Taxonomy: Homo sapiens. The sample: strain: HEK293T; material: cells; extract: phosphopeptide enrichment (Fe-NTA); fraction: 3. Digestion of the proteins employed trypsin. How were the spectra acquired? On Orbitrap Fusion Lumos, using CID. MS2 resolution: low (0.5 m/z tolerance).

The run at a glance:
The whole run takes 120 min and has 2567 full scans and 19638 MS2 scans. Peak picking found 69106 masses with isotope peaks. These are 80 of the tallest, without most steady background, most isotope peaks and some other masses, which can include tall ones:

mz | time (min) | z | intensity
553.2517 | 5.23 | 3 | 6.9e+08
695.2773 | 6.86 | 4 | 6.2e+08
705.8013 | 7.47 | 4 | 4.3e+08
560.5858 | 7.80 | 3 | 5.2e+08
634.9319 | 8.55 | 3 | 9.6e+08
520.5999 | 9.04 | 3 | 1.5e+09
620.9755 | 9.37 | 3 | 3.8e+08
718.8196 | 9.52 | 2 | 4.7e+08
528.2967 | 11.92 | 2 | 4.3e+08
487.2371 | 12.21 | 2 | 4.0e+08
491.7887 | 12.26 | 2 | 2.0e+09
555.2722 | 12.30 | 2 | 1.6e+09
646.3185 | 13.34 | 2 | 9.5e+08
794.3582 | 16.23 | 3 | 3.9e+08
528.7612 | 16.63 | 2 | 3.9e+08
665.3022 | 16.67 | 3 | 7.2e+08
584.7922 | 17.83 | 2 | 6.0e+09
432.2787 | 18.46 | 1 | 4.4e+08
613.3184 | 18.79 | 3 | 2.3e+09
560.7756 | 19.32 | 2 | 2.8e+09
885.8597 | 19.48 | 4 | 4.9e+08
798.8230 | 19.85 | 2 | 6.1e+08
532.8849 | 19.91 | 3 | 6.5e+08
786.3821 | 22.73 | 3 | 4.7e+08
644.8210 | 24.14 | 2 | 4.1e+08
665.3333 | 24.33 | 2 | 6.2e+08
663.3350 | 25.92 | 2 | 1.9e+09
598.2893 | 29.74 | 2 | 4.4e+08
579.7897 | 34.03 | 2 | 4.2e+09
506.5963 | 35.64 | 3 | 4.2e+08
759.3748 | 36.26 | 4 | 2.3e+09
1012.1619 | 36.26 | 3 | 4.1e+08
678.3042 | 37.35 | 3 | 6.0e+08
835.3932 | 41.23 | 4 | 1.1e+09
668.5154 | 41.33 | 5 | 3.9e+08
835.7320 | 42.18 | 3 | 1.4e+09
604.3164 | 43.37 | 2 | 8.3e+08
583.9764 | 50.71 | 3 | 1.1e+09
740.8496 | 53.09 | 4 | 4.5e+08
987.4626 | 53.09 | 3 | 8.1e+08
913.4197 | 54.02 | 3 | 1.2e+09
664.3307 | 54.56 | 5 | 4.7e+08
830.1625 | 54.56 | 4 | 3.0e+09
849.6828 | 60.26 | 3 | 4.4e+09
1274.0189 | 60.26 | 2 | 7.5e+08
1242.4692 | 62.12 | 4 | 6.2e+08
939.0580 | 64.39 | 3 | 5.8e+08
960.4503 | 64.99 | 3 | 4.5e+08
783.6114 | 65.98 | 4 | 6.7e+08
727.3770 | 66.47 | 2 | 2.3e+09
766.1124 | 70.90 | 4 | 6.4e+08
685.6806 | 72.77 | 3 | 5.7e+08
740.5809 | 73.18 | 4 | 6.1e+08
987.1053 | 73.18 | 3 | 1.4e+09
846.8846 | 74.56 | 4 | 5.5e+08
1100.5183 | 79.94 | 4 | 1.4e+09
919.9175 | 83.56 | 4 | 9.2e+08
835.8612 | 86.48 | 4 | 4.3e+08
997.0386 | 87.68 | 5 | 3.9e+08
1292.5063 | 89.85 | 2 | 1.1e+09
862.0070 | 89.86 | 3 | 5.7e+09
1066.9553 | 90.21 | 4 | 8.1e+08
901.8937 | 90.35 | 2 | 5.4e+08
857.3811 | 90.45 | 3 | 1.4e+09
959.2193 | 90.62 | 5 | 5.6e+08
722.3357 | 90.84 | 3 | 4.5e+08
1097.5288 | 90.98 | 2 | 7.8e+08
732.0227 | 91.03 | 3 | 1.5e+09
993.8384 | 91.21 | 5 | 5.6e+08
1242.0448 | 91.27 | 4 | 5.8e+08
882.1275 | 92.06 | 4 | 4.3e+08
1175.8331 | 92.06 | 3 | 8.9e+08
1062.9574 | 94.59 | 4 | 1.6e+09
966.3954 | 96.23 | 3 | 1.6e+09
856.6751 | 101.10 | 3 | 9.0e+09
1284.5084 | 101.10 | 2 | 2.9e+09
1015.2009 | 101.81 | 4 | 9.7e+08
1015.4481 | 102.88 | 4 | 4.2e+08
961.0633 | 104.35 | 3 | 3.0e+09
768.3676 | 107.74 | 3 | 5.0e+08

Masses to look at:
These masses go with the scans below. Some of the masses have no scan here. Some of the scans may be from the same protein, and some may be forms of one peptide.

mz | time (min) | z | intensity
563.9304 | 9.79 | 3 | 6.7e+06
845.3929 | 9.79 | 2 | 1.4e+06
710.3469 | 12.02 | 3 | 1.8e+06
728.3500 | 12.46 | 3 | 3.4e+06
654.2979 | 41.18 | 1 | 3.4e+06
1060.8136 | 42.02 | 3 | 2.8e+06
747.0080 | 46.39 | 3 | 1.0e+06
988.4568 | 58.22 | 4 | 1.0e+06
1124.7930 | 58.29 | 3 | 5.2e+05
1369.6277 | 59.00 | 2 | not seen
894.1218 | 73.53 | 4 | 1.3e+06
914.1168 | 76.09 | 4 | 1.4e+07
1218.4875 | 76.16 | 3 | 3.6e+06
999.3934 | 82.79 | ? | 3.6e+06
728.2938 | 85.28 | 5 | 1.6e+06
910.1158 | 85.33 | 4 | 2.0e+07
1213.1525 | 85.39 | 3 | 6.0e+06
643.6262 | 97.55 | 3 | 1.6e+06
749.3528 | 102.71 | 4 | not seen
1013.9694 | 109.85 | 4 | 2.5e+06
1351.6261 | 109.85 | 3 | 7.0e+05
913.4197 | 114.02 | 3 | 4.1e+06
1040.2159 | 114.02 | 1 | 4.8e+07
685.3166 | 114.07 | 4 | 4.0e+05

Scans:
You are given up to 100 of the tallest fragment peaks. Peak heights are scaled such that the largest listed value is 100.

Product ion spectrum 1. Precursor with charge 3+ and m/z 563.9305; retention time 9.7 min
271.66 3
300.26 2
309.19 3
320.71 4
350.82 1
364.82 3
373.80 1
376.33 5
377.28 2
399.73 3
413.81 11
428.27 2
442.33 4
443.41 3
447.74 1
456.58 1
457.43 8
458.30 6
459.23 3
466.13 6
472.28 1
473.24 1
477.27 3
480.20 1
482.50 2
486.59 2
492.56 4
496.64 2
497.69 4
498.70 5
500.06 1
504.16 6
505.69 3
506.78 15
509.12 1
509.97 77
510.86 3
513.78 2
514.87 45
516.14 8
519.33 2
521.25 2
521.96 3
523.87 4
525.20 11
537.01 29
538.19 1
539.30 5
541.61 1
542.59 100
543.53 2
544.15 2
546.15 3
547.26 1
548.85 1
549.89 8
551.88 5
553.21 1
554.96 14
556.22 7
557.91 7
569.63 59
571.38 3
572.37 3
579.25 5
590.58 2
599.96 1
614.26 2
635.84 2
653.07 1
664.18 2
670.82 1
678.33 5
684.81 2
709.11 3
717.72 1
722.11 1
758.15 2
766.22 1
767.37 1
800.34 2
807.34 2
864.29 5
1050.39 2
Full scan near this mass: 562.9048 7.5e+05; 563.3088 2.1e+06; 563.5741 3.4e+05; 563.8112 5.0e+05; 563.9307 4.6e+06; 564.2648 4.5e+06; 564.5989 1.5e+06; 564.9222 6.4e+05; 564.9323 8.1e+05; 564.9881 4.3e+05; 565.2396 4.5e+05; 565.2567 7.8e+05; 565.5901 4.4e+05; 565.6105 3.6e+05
Peak identities: y(6) 678.33; y(8) 864.29; b(5)(2+) 413.81; b(6)(2+) 442.33; b(7)(2+) 506.78; b(8)(2+) 556.22; b(11)(2+) 684.81; b(3)-H3PO4(2+) 271.66; b(4)-H3PO4(2+) 300.26; b(5)-H3PO4(2+) 364.82; b(11)-H3PO4(2+) 635.84
Candidates:
1. [+229.1629]-SRS[+79.9663]GEGEVSGLM[+15.9949]R	85%
2. [+229.1629]-S[+79.9663]RSGEGEVSGLM[+15.9949]R	15%
Protein: Transcription intermediary factor 1-beta (TRIM28, Q13263)

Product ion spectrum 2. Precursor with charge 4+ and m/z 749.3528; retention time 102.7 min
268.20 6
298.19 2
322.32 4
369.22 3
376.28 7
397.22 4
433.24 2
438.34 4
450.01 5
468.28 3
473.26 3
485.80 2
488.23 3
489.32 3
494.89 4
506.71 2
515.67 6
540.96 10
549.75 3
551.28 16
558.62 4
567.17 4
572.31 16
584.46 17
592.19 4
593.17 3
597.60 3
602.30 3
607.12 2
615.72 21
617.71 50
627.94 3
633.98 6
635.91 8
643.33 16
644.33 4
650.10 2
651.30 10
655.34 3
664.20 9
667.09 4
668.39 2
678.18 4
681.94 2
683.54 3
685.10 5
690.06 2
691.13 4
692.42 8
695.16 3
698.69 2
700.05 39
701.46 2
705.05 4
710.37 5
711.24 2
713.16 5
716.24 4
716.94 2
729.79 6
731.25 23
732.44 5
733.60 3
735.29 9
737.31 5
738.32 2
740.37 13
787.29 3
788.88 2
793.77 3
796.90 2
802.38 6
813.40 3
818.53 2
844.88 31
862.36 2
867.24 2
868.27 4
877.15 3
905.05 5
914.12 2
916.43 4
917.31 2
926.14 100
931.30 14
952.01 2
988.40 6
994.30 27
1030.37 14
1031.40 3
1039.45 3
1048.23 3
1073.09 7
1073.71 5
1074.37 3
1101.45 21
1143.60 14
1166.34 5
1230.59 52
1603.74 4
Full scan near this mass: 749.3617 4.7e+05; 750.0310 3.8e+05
Peak identities: y(3) 369.22; y(12)(2+) 692.42; y(14)(2+) 813.40; y(16)(2+) 926.14; y(16)(3+) 617.71; b(2) 488.23; b(5) 787.29; b(6) 916.43; b(7) 1030.37; b(8) 1143.60; b(8)(2+) 572.31; y(6)-H3PO4 664.20; y(12)-H3PO4(2+) 643.33; y(13)-H3PO4(2+) or b(4) 700.05; b(6) M+1 917.31; b(7) M+1 1031.40
Candidates:
1. [+229.1629]-EEPDSENIPQELLSNLGHPES[+79.9663]PPR via the M+1 peak	95%
Protein: S-phase kinase-associated protein 2 (SKP2, Q13309)

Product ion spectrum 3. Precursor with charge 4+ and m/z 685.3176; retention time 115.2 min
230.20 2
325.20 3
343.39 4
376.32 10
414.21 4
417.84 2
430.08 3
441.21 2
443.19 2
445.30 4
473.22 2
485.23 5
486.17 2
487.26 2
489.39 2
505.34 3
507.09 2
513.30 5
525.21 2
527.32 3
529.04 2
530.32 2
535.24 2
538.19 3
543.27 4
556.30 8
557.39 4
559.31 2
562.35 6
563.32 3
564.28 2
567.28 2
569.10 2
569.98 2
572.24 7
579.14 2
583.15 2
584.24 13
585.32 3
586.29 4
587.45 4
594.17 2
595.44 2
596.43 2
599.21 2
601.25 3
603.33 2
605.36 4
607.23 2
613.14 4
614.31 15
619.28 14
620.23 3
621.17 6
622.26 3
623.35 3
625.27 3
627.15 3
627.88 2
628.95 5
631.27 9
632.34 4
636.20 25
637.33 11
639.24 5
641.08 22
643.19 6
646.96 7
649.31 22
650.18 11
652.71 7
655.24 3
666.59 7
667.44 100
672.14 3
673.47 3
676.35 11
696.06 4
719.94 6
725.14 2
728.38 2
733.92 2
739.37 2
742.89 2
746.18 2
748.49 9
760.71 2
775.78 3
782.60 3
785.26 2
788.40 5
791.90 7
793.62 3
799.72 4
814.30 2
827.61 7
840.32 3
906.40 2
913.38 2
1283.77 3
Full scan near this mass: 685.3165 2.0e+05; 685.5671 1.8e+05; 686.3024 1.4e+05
Peak identities: y(1) 376.32; y(2) 505.34; y(3) 562.35; y(4) 619.28; y(12)(2+) 636.20; y(14)(2+) 748.49; y(15)(2+) 791.90; y(18)(2+) 906.40; b(5) 414.21; b(6) 485.23; b(7) 556.30; y(15)-H3PO4(2+) 742.89; b(4)-H2O 325.20; b(8)-H2O 625.27; b(6) M+1 486.17; y(3) M+1 563.32; y(4) M+1 620.23
Candidates:
1. [+42.0106]-AASAAAASAAAASAASGS[+79.9663]PGPGEGSAGGEK[+229.1629]	80%
2. [+42.0106]-AASAAAASAAAASAASGSPGPGEGS[+79.9663]AGGEK[+229.1629]	15%
Protein: Transcription intermediary factor 1-beta (TRIM28, Q13263)

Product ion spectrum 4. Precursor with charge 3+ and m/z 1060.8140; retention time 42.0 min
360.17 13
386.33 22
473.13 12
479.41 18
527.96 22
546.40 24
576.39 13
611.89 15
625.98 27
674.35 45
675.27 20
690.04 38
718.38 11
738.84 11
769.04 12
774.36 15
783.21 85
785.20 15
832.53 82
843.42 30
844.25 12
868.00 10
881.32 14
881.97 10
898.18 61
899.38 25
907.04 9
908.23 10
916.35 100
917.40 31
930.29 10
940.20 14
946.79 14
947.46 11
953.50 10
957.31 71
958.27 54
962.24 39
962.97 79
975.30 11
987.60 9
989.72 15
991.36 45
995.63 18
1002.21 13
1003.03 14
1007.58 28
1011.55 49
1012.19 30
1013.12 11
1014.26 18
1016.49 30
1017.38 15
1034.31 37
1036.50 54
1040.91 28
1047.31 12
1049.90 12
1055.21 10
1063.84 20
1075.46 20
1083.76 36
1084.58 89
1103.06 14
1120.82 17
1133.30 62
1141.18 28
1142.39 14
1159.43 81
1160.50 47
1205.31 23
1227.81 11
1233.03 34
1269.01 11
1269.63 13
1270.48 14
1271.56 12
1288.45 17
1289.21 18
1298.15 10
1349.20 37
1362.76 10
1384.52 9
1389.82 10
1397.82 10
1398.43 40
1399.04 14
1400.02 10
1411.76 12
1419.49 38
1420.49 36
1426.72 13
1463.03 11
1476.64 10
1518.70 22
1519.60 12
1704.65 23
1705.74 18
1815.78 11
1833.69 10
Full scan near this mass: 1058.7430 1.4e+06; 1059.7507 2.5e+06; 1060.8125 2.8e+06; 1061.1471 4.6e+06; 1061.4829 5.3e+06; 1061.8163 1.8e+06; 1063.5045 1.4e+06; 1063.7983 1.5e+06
Peak identities: y(3) 360.17; y(5) 546.40; y(7) 674.35; y(9) 916.35; y(12) 1159.43; y(13) 1288.45; y(14) 1419.49; y(15) 1518.70; y(17) 1704.65; y(21)(2+) 1063.84; y(22)(2+) 1120.82; y(26)(2+) 1398.43; b(1) 386.33; b(4) 774.36; b(10) 1476.64; b(10)(2+) 738.84; b(13)(2+) 881.32; b(14)(2+) 946.79; b(15)(2+) 1011.55; b(17)(2+) 1075.46; b(18)(2+) 1133.30; y(8)-NH3 785.20; b(5)-H3PO4 843.42; b(6)-H3PO4(2+) 479.41; b(8)-H3PO4(2+) 576.39; b(9)-H3PO4(2+) 625.98; b(10)-H3PO4(2+) 690.04; b(11)-H3PO4(2+) 718.38; b(12)-H3PO4(2+) 783.21; b(13)-H3PO4(2+) 832.53; b(14)-H3PO4(2+) 898.18; b(15)-H3PO4(2+) 962.97; b(16)-H3PO4(2+) 991.36; b(19)-H3PO4(2+) 1141.18; b(20)-H3PO4(2+) 1205.31; b(22)-H3PO4(2+) 1269.01; b(6)-H3PO4 or y(19)-H2O(2+) 957.31; y(26)-H3PO4(2+) or y(25)(2+) 1349.20; y(7) M+1 675.27; b(5)-H3PO4 M+1 844.25; y(9) M+1 917.40; y(12) M+1 1160.50; y(14) M+1 1420.49; y(15) M+1 1519.60; y(17) M+1 1705.74
Candidates:
1. [+229.1629]-RPQYS[+79.9663]NPPVQGEVMEGADNQGAGEQGR	99%
Protein: Y-box-binding protein 1 (YBX1, P67809)

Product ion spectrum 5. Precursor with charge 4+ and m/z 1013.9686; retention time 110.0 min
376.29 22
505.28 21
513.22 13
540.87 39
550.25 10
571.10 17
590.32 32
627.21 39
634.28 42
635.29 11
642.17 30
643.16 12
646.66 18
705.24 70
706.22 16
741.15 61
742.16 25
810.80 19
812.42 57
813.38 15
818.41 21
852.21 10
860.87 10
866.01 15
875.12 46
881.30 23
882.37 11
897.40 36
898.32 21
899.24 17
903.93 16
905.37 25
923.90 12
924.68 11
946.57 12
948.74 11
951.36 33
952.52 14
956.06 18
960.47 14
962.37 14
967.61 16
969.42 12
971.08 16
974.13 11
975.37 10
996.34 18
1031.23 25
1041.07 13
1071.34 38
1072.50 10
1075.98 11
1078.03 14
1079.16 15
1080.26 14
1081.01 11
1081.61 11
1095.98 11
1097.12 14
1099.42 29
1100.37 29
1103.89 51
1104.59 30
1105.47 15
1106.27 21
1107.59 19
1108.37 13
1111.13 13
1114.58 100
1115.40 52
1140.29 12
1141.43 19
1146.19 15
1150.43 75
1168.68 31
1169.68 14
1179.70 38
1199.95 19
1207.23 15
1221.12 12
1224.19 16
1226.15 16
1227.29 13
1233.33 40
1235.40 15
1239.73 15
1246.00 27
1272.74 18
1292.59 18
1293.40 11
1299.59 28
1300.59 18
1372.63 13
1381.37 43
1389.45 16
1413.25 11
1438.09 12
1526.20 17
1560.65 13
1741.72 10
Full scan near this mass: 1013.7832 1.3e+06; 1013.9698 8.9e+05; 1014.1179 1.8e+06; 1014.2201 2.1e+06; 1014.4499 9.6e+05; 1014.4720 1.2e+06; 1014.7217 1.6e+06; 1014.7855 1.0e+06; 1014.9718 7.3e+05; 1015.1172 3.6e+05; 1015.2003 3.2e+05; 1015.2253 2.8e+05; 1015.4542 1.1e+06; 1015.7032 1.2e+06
Peak identities: y(1) 376.29; y(2) 505.28; y(3) 634.28; y(4) 705.24; y(5) 818.41; y(6) 905.37; y(14)(2+) 946.57; y(17)(2+) 1103.89; y(18)(2+) 1168.68; y(19)(2+) 1233.33; y(21)(2+) 1381.37; b(3) 513.22; b(4) 627.21; b(7) 951.36; b(8)(2+) 540.87; b(9)(2+) 590.32; b(10) 1292.59; b(17)(2+) 1081.61; b(18)(2+) 1146.19; y(8)-NH3 1114.58; b(18)-H3PO4(2+) 1097.12; b(20)-H3PO4(2+) 1226.15; a(12) 1560.65; y(23)-H3PO4(2+) or y(22)(2+) 1438.09; y(3) M+1 635.29; y(4) M+1 706.22; y(8)-NH3 M+1 1115.40; b(10) M+1 1293.40
Candidates:
1. [+229.1629]-GPENPQVEVLS[+79.9663]EEEGEEEEEEEDILSLAEEK[+229.1629]	95%
Protein: Ubiquitin carboxyl-terminal hydrolase 34 (USP34, Q70CQ2)

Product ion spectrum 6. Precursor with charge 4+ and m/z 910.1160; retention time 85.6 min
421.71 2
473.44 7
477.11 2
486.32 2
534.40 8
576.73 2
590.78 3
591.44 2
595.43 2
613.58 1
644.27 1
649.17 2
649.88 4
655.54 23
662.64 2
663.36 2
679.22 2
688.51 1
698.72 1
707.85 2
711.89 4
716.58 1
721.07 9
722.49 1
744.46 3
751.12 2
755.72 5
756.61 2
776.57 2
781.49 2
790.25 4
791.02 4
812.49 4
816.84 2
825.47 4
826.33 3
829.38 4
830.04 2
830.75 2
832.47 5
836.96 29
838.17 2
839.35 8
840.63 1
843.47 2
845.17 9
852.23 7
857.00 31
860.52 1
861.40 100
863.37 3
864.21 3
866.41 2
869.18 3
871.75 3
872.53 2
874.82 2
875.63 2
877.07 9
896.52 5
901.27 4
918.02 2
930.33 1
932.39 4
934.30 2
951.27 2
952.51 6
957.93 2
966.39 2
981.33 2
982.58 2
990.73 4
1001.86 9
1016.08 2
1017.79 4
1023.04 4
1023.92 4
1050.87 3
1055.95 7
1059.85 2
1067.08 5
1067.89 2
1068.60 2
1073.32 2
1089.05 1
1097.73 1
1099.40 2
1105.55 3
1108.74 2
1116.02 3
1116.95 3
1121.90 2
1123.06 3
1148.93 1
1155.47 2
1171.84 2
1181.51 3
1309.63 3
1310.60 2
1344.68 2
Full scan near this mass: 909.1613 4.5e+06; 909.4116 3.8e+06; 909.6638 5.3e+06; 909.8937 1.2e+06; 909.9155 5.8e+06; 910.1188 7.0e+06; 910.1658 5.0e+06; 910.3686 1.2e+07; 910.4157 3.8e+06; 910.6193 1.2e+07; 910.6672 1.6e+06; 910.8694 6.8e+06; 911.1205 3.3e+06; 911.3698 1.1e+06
Peak identities: y(2) 473.44; y(13)(2+) 839.35; b(3) 595.43; b(6) 952.51; b(7)(2+) 534.40; b(9) 1309.63; b(9)(2+) 655.54; b(10)(2+) 721.07; b(16)(2+) 1121.90; y(18)-H3PO4(2+) 1116.02; b(13)-H3PO4(2+) 896.52; b(17)-H3PO4(2+) 1108.74; b(9) M+1 1310.60
Candidates:
1. [+229.1629]-IHDLEDDLEMS[+79.9663]S[+79.9663]DAS[+79.9663]DAS[+79.9663]GEEGGRVPK[+229.1629]	95%
Protein: General transcription factor IIF subunit 1 (GTF2F1, P35269)

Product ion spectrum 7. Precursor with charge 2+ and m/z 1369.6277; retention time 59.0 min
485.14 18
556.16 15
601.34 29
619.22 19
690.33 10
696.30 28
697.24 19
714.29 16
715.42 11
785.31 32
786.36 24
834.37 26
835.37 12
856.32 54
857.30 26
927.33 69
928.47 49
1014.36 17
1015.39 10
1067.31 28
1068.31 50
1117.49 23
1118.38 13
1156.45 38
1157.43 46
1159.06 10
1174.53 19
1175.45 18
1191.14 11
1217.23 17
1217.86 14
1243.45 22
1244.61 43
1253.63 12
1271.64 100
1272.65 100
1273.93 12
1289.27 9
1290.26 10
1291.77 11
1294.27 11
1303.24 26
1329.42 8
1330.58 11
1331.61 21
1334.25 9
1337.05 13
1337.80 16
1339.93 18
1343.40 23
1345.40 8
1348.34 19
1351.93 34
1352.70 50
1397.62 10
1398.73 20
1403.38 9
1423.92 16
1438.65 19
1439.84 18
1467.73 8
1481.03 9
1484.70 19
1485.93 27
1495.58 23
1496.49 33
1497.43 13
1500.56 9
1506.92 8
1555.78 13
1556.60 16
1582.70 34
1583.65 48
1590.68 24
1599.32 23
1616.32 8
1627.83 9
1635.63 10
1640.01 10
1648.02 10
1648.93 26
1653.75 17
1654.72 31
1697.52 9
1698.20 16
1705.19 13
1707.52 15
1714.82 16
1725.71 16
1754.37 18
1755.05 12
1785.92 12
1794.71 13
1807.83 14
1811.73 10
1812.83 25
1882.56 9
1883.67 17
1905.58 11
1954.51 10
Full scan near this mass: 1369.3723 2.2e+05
Peak identities: y(4) 619.22; y(5) 690.33; y(7) 834.37; y(10) 1117.49; y(11) 1174.53; y(12) 1271.64; y(13) 1438.65; y(14) 1495.58; y(15) 1582.70; y(16) 1653.75; y(18) 1811.73; b(6) 485.14; b(7) 556.16; b(9) 714.29; b(10) 785.31; b(11) 856.32; b(12) 927.33; b(13) 1014.36; b(15) 1156.45; b(16) 1243.45; b(18) 1467.73; y(14)-H3PO4 1397.62; y(15)-H3PO4 1484.70; y(16)-H3PO4 1555.78; y(16)-H2O 1635.63; y(18)-NH3 1794.71; b(9)-H2O 696.30; y(7) M+1 835.37; b(11) M+1 857.30; b(12) M+1 928.47; b(13) M+1 1015.39; y(10) M+1 1118.38; y(12) M+1 1272.65; y(13) M+1 1439.84; y(16)-H3PO4 M+1 1556.60
Candidates:
1. [+42.0106]-AASAAAASAAAASAASGS[+79.9663]PGPGEGSAGGEK[+229.1629]	99%
Protein: Transcription intermediary factor 1-beta (TRIM28, Q13263)

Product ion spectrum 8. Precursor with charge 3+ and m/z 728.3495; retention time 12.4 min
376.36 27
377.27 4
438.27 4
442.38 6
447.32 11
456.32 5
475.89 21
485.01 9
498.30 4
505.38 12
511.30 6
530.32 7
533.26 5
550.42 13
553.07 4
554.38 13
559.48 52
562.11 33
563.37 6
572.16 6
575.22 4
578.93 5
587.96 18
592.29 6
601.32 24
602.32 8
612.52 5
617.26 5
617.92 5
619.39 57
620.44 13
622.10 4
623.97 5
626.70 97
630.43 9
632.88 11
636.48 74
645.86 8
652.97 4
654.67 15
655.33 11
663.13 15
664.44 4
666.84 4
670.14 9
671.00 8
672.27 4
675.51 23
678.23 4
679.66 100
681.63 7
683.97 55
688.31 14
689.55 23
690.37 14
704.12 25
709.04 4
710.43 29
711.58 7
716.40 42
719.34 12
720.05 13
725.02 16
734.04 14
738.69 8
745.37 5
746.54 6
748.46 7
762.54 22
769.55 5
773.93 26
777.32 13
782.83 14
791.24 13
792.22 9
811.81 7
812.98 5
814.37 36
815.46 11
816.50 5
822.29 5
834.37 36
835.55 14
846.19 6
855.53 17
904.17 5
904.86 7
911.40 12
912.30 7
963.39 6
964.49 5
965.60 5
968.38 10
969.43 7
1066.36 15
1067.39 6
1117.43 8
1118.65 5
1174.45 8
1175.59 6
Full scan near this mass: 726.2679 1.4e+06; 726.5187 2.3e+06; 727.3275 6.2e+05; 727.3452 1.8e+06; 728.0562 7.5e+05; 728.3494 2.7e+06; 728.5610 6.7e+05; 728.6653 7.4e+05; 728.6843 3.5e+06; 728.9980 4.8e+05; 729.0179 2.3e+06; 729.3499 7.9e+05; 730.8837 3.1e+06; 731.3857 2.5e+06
Relative to scan 7, the neutral mass is about 555.21 Da lighter. Shared peaks include that scan's y(4), y(7), y(10) and y(11). Shifted by that mass: scan 7's b(15) to 601.32 (b(5) here), b(16) to 688.31 (b(6) here).
Peak identities: y(1) 376.36; y(2) 505.38; y(3) 562.11; y(4) 619.39; y(6) 777.32; y(7) 834.37; y(8) 963.39; y(10) 1117.43; y(10)(2+) 559.48; y(11) 1174.45; y(11)(2+) 587.96; y(12)(2+) 636.48; y(13)(2+) 720.05; y(14)(2+) 748.46; b(4) 530.32; b(5) 601.32; b(6) 688.31; b(7) 745.37; b(10) 1066.36; b(13)(2+) 675.51; b(14)(2+) 704.12; b(8)-H3PO4 814.37; b(9)-H3PO4 911.40; b(10)-H3PO4 968.38; b(10)-H3PO4(2+) 485.01; b(13)-H3PO4(2+) 626.70; b(16)-H3PO4(2+) 734.04; b(16)-H2O(2+) 773.93; b(17)-H3PO4(2+) 762.54; b(19)-H3PO4(2+) 855.53; b(16)(2+) or y(15)-H2O(2+) 782.83; y(1) M+1 377.27; b(5) M+1 602.32; y(4) M+1 620.44; b(8)-H3PO4 M+1 815.46; y(7) M+1 835.55; b(10)-H3PO4 M+1 969.43; b(10) M+1 1067.39; y(11) M+1 1175.59
Candidates:
1. [+229.1629]-AASAASGS[+79.9663]PGPGEGSAGGEK[+229.1629]	98%
Protein: Transcription intermediary factor 1-beta (TRIM28, Q13263)

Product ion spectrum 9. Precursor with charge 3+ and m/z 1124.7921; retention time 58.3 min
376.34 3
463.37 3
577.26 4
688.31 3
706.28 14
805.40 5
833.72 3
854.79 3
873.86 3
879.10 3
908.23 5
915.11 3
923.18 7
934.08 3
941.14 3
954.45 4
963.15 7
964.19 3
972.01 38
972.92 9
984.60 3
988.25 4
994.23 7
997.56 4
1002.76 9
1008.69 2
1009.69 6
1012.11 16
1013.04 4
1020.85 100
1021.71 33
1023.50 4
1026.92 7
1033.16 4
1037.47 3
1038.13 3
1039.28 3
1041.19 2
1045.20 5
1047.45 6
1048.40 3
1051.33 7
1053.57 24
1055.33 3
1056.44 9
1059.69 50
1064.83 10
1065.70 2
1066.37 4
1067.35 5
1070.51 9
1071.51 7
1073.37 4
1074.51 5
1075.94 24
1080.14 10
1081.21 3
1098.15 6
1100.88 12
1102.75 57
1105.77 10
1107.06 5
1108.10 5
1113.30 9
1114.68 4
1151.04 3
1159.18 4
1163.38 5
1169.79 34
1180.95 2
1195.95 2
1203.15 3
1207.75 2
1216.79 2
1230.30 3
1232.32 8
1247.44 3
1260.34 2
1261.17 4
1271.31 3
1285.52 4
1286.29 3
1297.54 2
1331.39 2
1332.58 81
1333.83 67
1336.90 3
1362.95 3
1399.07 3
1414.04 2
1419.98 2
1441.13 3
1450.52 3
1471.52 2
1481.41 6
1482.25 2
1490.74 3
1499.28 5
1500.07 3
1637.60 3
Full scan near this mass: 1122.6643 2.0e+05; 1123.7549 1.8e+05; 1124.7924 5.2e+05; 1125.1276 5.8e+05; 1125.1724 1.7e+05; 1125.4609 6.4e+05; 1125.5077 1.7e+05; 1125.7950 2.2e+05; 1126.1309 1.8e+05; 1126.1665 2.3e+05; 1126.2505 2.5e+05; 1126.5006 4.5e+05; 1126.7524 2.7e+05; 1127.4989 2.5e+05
Peak identities: y(1) 376.34; y(2) 463.37; y(3) 577.26; y(4) 706.28; y(5) 805.40; y(15)(2+) 1020.85; y(16)(2+) 1102.75; b(8) 1056.44; b(9) 1169.79; b(10) 1332.58; b(21)(2+) 1333.83; y(4)-H2O 688.31; y(15)-H2O(2+) 1012.11; y(16)-H3PO4(2+) 1053.57; y(15)-H3PO4(2+) or y(14)(2+) 972.01
Candidates:
1. [+229.1629]-ESTGSYSDLYPDSDDS[+79.9663]S[+79.9663]EDQVENSK[+229.1629]	50%
2. [+229.1629]-ESTGSYSDLYPDS[+79.9663]DDS[+79.9663]SEDQVENSK[+229.1629]	25%
3. [+229.1629]-ESTGSYSDLYPDS[+79.9663]DDSS[+79.9663]EDQVENSK[+229.1629]	20%
Protein: Ubiquitin carboxyl-terminal hydrolase 34 (USP34, Q70CQ2)

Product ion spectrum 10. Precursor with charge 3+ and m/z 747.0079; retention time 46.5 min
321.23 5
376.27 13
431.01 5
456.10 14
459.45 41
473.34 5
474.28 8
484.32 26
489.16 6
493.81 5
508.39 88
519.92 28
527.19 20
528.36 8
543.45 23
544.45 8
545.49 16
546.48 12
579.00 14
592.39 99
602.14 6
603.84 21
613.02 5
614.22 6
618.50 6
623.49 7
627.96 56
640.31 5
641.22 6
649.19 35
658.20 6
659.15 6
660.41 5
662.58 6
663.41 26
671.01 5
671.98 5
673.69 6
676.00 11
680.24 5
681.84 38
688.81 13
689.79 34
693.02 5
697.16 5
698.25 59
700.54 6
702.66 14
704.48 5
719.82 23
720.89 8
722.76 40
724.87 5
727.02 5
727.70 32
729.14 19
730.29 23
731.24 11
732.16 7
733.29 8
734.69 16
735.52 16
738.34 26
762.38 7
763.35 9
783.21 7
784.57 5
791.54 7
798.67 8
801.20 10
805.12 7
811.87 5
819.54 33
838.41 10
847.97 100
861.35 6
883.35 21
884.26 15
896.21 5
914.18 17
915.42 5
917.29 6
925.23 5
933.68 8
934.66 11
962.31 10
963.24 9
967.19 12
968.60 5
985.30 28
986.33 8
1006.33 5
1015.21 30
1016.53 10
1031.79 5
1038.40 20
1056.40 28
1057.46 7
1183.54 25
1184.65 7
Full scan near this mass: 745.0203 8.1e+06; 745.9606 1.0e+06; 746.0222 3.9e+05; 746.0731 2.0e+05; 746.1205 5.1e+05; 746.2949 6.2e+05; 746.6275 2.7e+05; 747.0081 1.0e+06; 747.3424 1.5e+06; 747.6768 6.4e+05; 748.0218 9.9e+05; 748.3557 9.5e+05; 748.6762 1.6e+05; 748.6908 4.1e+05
Peak identities: y(9) 861.35; y(11) 1015.21; y(11)(2+) 508.39; y(13) 1183.54; y(13)(2+) 592.39; y(14)(2+) 627.96; y(15)(2+) 663.41; y(16)(2+) 719.82; y(19)(2+) 819.54; y(20)(2+) 847.97; y(21)(2+) 883.35; y(23)(2+) 962.31; b(5) 474.28; b(7) 602.14; b(9) 730.29; b(10) 801.20; b(12) 985.30; b(13) 1056.40; b(17)(2+) 689.79; b(18)(2+) 738.34; y(9)-H3PO4 763.35; y(11)-H3PO4 917.29; y(14)-H3PO4(2+) 579.00; y(15)-H3PO4(2+) 614.22; y(16)-H3PO4(2+) 671.01; b(5)-H2O 456.10; b(6)-H2O 527.19; b(8)-H2O 641.22; b(10)-H2O 783.21; b(13)-H2O 1038.40; b(15)-H2O(2+) 603.84; y(11)-H3PO4(2+) or y(10)(2+) 459.45; b(6)-H2O M+1 528.36; b(9) M+1 731.24; b(12) M+1 986.33; b(13) M+1 1057.46; y(13) M+1 1184.65
Candidates:
1. [+42.0106]-ADSGTAGGAALAAPAPGPGS[+79.9663]GGPGPR	99%
Protein: Protein phosphatase 1 regulatory subunit 14B (PPP1R14B, Q96C90)

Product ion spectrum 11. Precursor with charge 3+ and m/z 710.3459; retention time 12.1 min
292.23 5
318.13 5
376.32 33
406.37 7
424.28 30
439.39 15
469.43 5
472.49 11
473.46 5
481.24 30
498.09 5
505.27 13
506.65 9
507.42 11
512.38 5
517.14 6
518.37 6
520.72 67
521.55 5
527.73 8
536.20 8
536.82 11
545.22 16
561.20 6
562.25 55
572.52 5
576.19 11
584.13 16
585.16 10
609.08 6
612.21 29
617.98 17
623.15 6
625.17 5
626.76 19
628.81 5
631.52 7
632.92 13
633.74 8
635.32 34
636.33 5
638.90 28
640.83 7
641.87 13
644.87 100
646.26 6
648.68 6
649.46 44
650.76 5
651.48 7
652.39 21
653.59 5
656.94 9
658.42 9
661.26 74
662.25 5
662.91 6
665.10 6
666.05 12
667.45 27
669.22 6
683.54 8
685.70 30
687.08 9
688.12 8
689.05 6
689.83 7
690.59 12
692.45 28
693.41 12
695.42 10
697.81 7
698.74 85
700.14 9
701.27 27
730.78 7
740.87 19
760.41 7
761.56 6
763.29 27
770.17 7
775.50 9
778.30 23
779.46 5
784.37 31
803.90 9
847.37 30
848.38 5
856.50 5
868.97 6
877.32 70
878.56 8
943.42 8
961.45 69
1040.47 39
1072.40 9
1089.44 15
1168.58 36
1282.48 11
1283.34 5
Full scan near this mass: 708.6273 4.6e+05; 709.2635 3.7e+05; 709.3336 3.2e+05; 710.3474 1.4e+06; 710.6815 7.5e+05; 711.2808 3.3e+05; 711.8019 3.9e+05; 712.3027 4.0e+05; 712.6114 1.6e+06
Peak identities: y(1) 376.32; y(2) 505.27; y(3) 562.25; y(4) 649.46; y(5) 778.30; y(6) 847.37; y(6)(2+) 424.28; y(7) 961.45; y(7)(2+) 481.24; y(8) 1089.44; y(9)(2+) 626.76; b(2) 507.42; b(3) 635.32; b(4) 763.29; b(6) 1040.47; b(7) 1168.58; b(8) 1282.48; b(8)(2+) 641.87; b(10)(2+) 740.87; b(11)(2+) 784.37; y(5)-H2O 760.41; b(8)-H2O(2+) 632.92; b(9)-H2O(2+) 667.45; b(11)-H2O(2+) 775.50; y(8)(2+) or y(3)-NH3 545.22; b(5) or b(13)(2+) 877.32; b(3) M+1 636.33; y(5) M+1 779.46; y(6) M+1 848.38; b(8) M+1 1283.34
Candidates:
1. [+229.1629]-NYQQNYQNS[-18.0106]ESGEK[+229.1629]	85%
2. something else	15%
Protein: Y-box-binding protein 1 (YBX1, P67809)

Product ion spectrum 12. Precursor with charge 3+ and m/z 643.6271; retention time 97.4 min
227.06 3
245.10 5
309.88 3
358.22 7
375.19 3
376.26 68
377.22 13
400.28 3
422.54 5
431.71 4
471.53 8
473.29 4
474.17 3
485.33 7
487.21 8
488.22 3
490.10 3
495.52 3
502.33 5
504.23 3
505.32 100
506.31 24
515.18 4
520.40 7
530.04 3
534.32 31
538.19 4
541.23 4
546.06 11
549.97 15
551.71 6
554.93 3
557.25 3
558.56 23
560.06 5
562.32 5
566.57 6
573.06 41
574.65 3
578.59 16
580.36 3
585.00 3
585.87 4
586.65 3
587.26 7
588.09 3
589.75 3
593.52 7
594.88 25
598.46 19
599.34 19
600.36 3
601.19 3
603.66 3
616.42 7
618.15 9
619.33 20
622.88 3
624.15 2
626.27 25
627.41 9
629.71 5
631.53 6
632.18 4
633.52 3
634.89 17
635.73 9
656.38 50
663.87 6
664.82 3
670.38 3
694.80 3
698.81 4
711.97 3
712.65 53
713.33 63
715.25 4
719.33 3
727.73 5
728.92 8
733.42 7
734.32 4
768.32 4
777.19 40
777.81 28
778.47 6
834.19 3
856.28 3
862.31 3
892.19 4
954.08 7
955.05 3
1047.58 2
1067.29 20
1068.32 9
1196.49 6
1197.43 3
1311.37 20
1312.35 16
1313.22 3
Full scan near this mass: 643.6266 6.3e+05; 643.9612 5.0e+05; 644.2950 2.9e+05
Peak identities: y(1) 376.26; y(2) 505.32; y(3) 618.15; y(4) 733.42; y(5) 862.31; y(5)(2+) 431.71; b(6) 1067.29; b(6)(2+) 534.32; b(7) 1196.49; b(7)(2+) 598.46; b(8) 1311.37; b(8)(2+) 656.38; b(9)(2+) 712.65; b(10)(2+) 777.19; y(2)-H2O 487.21; y(8)-H3PO4(2+) 587.26; b(5)-H3PO4 856.28; b(7)-H3PO4(2+) 549.97; y(1) M+1 377.22; y(2) M+1 506.31; y(4) M+1 734.32; b(6) M+1 1068.32; b(7) M+1 1197.43; b(8) M+1 1312.35
Candidates:
1. [+229.1629]-NFS[+79.9663]S[+79.9663]EIEDLEK[+229.1629]	99%
Protein: Mesoderm induction early response protein 3 (MIER3, Q7Z3K6)

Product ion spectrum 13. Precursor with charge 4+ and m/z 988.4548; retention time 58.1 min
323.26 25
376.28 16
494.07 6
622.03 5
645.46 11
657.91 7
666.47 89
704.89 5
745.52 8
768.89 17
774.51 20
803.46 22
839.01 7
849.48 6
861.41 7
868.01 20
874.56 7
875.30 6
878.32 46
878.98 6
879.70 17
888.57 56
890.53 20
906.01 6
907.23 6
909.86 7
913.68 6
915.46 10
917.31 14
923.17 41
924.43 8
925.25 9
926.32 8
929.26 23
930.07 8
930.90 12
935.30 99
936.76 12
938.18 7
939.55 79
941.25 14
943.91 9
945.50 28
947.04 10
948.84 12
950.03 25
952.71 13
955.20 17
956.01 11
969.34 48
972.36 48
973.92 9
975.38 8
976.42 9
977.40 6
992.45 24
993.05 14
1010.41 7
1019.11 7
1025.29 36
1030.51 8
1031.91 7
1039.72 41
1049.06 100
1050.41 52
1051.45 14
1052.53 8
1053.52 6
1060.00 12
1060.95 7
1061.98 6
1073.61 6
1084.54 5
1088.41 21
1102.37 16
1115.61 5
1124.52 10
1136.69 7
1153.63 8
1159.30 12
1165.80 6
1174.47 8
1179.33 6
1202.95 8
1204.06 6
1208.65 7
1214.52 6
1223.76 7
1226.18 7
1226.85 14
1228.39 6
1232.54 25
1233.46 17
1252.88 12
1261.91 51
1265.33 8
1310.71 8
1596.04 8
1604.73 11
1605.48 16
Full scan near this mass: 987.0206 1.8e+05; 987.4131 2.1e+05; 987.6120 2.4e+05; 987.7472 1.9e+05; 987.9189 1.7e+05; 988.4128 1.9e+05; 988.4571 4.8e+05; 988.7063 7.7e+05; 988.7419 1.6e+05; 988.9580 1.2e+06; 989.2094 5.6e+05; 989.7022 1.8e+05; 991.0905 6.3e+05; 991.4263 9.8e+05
Peak identities: y(1) 376.28; y(3) 645.46; y(3)(2+) 323.26; y(7) 1073.61; y(10)(2+) 666.47; y(12)(2+) 774.51; y(13)(2+) 839.01; y(14)(2+) 888.57; y(16)(2+) 1010.41; y(17)(2+) 1060.00; y(18)(2+) 1124.52; y(23)(3+) 1025.29; b(6) 878.32; b(7) 935.30; b(8) 1050.41; b(10)(2+) 768.89; b(15)(2+) 1088.41; b(18)(2+) 1252.88; b(19)(2+) 1310.71; b(25)(2+) 1596.04; y(19)-H3PO4(2+) 1159.30; y(20)-H3PO4(2+) 1223.76; b(6)-NH3 861.41; b(11)-H3PO4(2+) 803.46; b(12)-H3PO4(2+) 868.01; b(15)-H3PO4(2+) 1039.72; b(17)-H3PO4(2+) 1153.63; b(19)-H3PO4(2+) 1261.91; b(26)-H3PO4(2+) 1604.73; b(8) M+1 1051.45
Candidates:
1. [+229.1629]-SNTAC[+57.0215]DGDK[+229.1629]ES[+79.9663]EVEDVETDSGNSPEDLRK[+229.1629]	95%
Protein: Mesoderm induction early response protein 3 (MIER3, Q7Z3K6)

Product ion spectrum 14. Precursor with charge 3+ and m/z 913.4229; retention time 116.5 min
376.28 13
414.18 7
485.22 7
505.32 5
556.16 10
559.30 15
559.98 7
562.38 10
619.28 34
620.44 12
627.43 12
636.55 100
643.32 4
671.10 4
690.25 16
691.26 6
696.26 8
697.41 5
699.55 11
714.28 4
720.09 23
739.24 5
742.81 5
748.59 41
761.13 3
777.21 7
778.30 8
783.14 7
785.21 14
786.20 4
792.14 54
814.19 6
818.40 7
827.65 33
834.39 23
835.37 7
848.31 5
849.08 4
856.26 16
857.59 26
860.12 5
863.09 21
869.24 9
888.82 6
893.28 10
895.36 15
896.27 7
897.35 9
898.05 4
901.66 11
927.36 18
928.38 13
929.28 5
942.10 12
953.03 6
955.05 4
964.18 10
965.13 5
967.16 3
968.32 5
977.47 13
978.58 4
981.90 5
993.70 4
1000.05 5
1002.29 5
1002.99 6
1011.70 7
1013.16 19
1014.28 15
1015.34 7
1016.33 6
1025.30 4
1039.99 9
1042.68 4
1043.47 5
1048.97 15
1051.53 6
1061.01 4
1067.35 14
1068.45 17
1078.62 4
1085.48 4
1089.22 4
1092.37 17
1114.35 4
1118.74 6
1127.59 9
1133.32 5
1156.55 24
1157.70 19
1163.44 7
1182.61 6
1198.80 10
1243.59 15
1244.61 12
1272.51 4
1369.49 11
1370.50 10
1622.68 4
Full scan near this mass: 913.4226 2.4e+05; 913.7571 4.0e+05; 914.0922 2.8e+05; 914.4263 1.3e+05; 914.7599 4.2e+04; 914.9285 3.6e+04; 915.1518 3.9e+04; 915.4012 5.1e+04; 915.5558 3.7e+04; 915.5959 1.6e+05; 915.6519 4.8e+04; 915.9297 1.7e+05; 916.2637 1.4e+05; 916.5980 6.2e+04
Same neutral mass as scan 7, in a different charge state, but 58 min later. Shared peaks include scan 7's b(10), b(11), b(12), b(15), b(16), y(4), y(5) and y(7).
Peak identities: y(1) 376.28; y(2) 505.32; y(3) 562.38; y(4) 619.28; y(5) 690.25; y(6) 777.21; y(7) 834.39; y(10)(2+) 559.30; y(12)(2+) 636.55; y(14)(2+) 748.59; y(15)(2+) 792.14; y(16)(2+) 827.65; y(17)(2+) 863.09; y(19)(2+) 942.10; y(20)(2+) 977.47; y(21)(2+) 1013.16; y(22)(2+) 1048.97; y(23)(2+) 1092.37; y(24)(2+) 1127.59; y(26)(2+) 1198.80; b(5) 414.18; b(6) 485.22; b(7) 556.16; b(8) 643.32; b(9) 714.28; b(10) 785.21; b(11) 856.26; b(12) 927.36; b(14) 1085.48; b(15) 1156.55; b(16) 1243.59; b(23)(2+) 953.03; y(14)-H3PO4(2+) 699.55; y(15)-H3PO4(2+) 742.81; y(16)-H3PO4(2+) 778.30; y(18)-H3PO4(2+) 857.59; y(18)-H2O(2+) 897.35; y(21)-H3PO4(2+) 964.18; y(24)-H3PO4(2+) 1078.62; b(9)-H2O 696.26; b(14)-H2O 1067.35; b(18)-H3PO4 1369.49; b(28)-H3PO4(2+) 1068.45; b(27)-H3PO4(2+) or y(22)-NH3(2+) 1039.99; y(4) M+1 620.44; y(5) M+1 691.26; b(9)-H2O M+1 697.41; b(10) M+1 786.20; y(7) M+1 835.37; b(12) M+1 928.38; b(15) M+1 1157.70; b(16) M+1 1244.61; b(18)-H3PO4 M+1 1370.50
Candidates:
1. [+42.0106]-AASAAAASAAAASAASGS[+79.9663]PGPGEGSAGGEK[+229.1629]	90%
Protein: Transcription intermediary factor 1-beta (TRIM28, Q13263)

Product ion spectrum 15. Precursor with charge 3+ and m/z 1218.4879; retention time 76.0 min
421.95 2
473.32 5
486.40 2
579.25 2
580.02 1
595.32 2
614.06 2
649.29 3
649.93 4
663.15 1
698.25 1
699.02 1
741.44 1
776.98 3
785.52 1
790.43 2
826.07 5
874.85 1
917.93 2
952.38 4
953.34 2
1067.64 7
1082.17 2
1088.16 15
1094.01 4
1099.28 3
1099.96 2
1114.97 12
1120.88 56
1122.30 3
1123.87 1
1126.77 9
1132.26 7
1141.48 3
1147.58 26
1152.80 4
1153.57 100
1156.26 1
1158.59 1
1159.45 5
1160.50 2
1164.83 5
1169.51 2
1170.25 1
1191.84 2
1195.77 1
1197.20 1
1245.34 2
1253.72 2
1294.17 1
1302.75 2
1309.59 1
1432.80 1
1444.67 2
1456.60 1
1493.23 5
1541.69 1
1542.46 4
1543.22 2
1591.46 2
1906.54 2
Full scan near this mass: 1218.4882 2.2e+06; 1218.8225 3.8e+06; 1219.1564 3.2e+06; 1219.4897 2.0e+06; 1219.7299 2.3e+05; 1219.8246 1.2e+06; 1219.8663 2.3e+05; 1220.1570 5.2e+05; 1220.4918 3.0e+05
Compared with scan 6, this peptide measures about 16.01 Da heavier. Recurring here: scan 6's b(3), b(6) and y(2).
Peak identities: y(2) 473.32; y(6)(2+) 421.95; y(17)(2+) 1099.28; b(3) 595.32; b(6) 952.38; b(7) 1067.64; b(25)(2+) 1591.46; y(10)-H3PO4(2+) 614.06; y(11)-H3PO4(2+) 649.29; y(13)-H3PO4(2+) 790.43; y(14)-H3PO4(2+) 826.07; b(16)-H2O(2+) 1120.88; b(25)-H3PO4(2+) 1542.46; b(6) M+1 953.34
Candidates:
1. [+229.1629]-IHDLEDDLEM[+15.9949]S[+79.9663]S[+79.9663]DAS[+79.9663]DAS[+79.9663]GEEGGRVPK[+229.1629]	98%
Protein: General transcription factor IIF subunit 1 (GTF2F1, P35269)

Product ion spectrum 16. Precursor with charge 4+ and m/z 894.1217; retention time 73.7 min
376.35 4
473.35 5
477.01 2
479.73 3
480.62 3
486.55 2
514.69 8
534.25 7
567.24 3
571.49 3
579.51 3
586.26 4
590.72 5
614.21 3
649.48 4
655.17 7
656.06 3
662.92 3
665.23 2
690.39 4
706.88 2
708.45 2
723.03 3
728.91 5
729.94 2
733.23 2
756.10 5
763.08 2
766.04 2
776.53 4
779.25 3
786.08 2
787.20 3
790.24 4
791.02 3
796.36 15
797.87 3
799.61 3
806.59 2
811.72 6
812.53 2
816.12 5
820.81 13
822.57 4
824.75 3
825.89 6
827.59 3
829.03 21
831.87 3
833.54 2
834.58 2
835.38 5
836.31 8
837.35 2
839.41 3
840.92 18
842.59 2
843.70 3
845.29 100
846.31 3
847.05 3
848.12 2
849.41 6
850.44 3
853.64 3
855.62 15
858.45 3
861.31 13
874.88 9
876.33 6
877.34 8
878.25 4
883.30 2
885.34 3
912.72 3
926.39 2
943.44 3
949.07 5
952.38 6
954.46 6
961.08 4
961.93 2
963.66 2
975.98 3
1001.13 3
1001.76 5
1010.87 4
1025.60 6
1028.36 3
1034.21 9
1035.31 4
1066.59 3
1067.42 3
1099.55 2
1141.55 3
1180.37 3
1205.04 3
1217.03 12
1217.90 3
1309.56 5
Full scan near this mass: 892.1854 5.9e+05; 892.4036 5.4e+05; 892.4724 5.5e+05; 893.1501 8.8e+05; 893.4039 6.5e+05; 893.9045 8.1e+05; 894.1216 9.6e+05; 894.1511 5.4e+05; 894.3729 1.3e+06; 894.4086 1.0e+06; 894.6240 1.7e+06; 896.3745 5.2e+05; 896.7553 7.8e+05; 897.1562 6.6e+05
Peak identities: y(1) 376.35; y(2) 473.35; y(6) 842.59; b(4) 708.45; b(9) 1309.56; b(12)(2+) 855.62; b(26)-H3PO4(3+) 1034.21; y(14)(2+) or y(21)(3+) 874.88
Candidates:
1. [+229.1629]-IHDLEDDLEM[+15.9949]S[+79.9663]SDAS[+79.9663]DAS[+79.9663]GEEGGRVPK[+229.1629]	75%
2. [+229.1629]-IHDLEDDLEM[+15.9949]SS[+79.9663]DAS[+79.9663]DAS[+79.9663]GEEGGRVPK[+229.1629]	20%
Protein: General transcription factor IIF subunit 1 (GTF2F1, P35269)

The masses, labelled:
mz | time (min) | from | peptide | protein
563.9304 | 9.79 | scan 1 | [+229.1629]-SRS[+79.9663]GEGEVSGLM[+15.9949]R (site uncertain) | TRIM28
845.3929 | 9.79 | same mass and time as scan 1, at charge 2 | [+229.1629]-SRS[+79.9663]GEGEVSGLM[+15.9949]R (site uncertain) | TRIM28
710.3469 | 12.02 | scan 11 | [+229.1629]-NYQQNYQNS[-18.0106]ESGEK[+229.1629] | YBX1
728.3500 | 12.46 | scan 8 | [+229.1629]-AASAASGS[+79.9663]PGPGEGSAGGEK[+229.1629] | TRIM28
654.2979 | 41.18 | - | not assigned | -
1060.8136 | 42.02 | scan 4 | [+229.1629]-RPQYS[+79.9663]NPPVQGEVMEGADNQGAGEQGR | YBX1
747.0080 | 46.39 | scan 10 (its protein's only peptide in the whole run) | [+42.0106]-ADSGTAGGAALAAPAPGPGS[+79.9663]GGPGPR | PPP1R14B (rests on one peptide)
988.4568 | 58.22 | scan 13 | [+229.1629]-SNTAC[+57.0215]DGDK[+229.1629]ES[+79.9663]EVEDVETDSGNSPEDLRK[+229.1629] | MIER3
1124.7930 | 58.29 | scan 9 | [+229.1629]-ESTGSYSDLYPDSDDS[+79.9663]S[+79.9663]EDQVENSK[+229.1629] (site uncertain) | USP34
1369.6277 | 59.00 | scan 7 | [+42.0106]-AASAAAASAAAASAASGS[+79.9663]PGPGEGSAGGEK[+229.1629] | TRIM28
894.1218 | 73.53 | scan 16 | [+229.1629]-IHDLEDDLEM[+15.9949]S[+79.9663]SDAS[+79.9663]DAS[+79.9663]GEEGGRVPK[+229.1629] (site uncertain) | GTF2F1
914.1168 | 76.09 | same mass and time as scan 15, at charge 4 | [+229.1629]-IHDLEDDLEM[+15.9949]S[+79.9663]S[+79.9663]DAS[+79.9663]DAS[+79.9663]GEEGGRVPK[+229.1629] | GTF2F1
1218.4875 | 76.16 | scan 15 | [+229.1629]-IHDLEDDLEM[+15.9949]S[+79.9663]S[+79.9663]DAS[+79.9663]DAS[+79.9663]GEEGGRVPK[+229.1629] | GTF2F1
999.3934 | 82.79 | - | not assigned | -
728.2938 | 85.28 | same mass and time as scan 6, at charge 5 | [+229.1629]-IHDLEDDLEMS[+79.9663]S[+79.9663]DAS[+79.9663]DAS[+79.9663]GEEGGRVPK[+229.1629] | GTF2F1
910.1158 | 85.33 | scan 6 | [+229.1629]-IHDLEDDLEMS[+79.9663]S[+79.9663]DAS[+79.9663]DAS[+79.9663]GEEGGRVPK[+229.1629] | GTF2F1
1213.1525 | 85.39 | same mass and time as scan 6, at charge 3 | [+229.1629]-IHDLEDDLEMS[+79.9663]S[+79.9663]DAS[+79.9663]DAS[+79.9663]GEEGGRVPK[+229.1629] | GTF2F1
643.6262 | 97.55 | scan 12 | [+229.1629]-NFS[+79.9663]S[+79.9663]EIEDLEK[+229.1629] | MIER3
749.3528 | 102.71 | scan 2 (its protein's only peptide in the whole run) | [+229.1629]-EEPDSENIPQELLSNLGHPES[+79.9663]PPR via the M+1 peak | SKP2 (rests on one peptide)
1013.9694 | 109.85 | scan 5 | [+229.1629]-GPENPQVEVLS[+79.9663]EEEGEEEEEEEDILSLAEEK[+229.1629] | USP34
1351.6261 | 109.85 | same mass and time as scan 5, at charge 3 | [+229.1629]-GPENPQVEVLS[+79.9663]EEEGEEEEEEEDILSLAEEK[+229.1629] | USP34
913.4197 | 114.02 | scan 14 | [+42.0106]-AASAAAASAAAASAASGS[+79.9663]PGPGEGSAGGEK[+229.1629] | TRIM28
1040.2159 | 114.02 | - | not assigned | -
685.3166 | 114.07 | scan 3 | [+42.0106]-AASAAAASAAAASAASGS[+79.9663]PGPGEGSAGGEK[+229.1629] (site uncertain) | TRIM28

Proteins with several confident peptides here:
- Scans 1, 3, 7, 8 and 14: 3 peptides of Transcription intermediary factor 1-beta (TRIM28, Q13263). These scans cover residues 2-31 and 471-483 of its 835 residues.
- Scans 4 and 11: 2 peptides of Y-box-binding protein 1 (YBX1, P67809). These scans cover residues 157-170 and 205-231 of its 324 residues.
- Scans 5 and 9: 2 peptides of Ubiquitin carboxyl-terminal hydrolase 34 (USP34, Q70CQ2). These scans cover residues 1457-1481 and 2478-2508 of its 3546 residues.
- Scans 12 and 13: 2 peptides of Mesoderm induction early response protein 3 (MIER3, Q7Z3K6). These scans cover residues 50-60 and 146-174 of its 550 residues.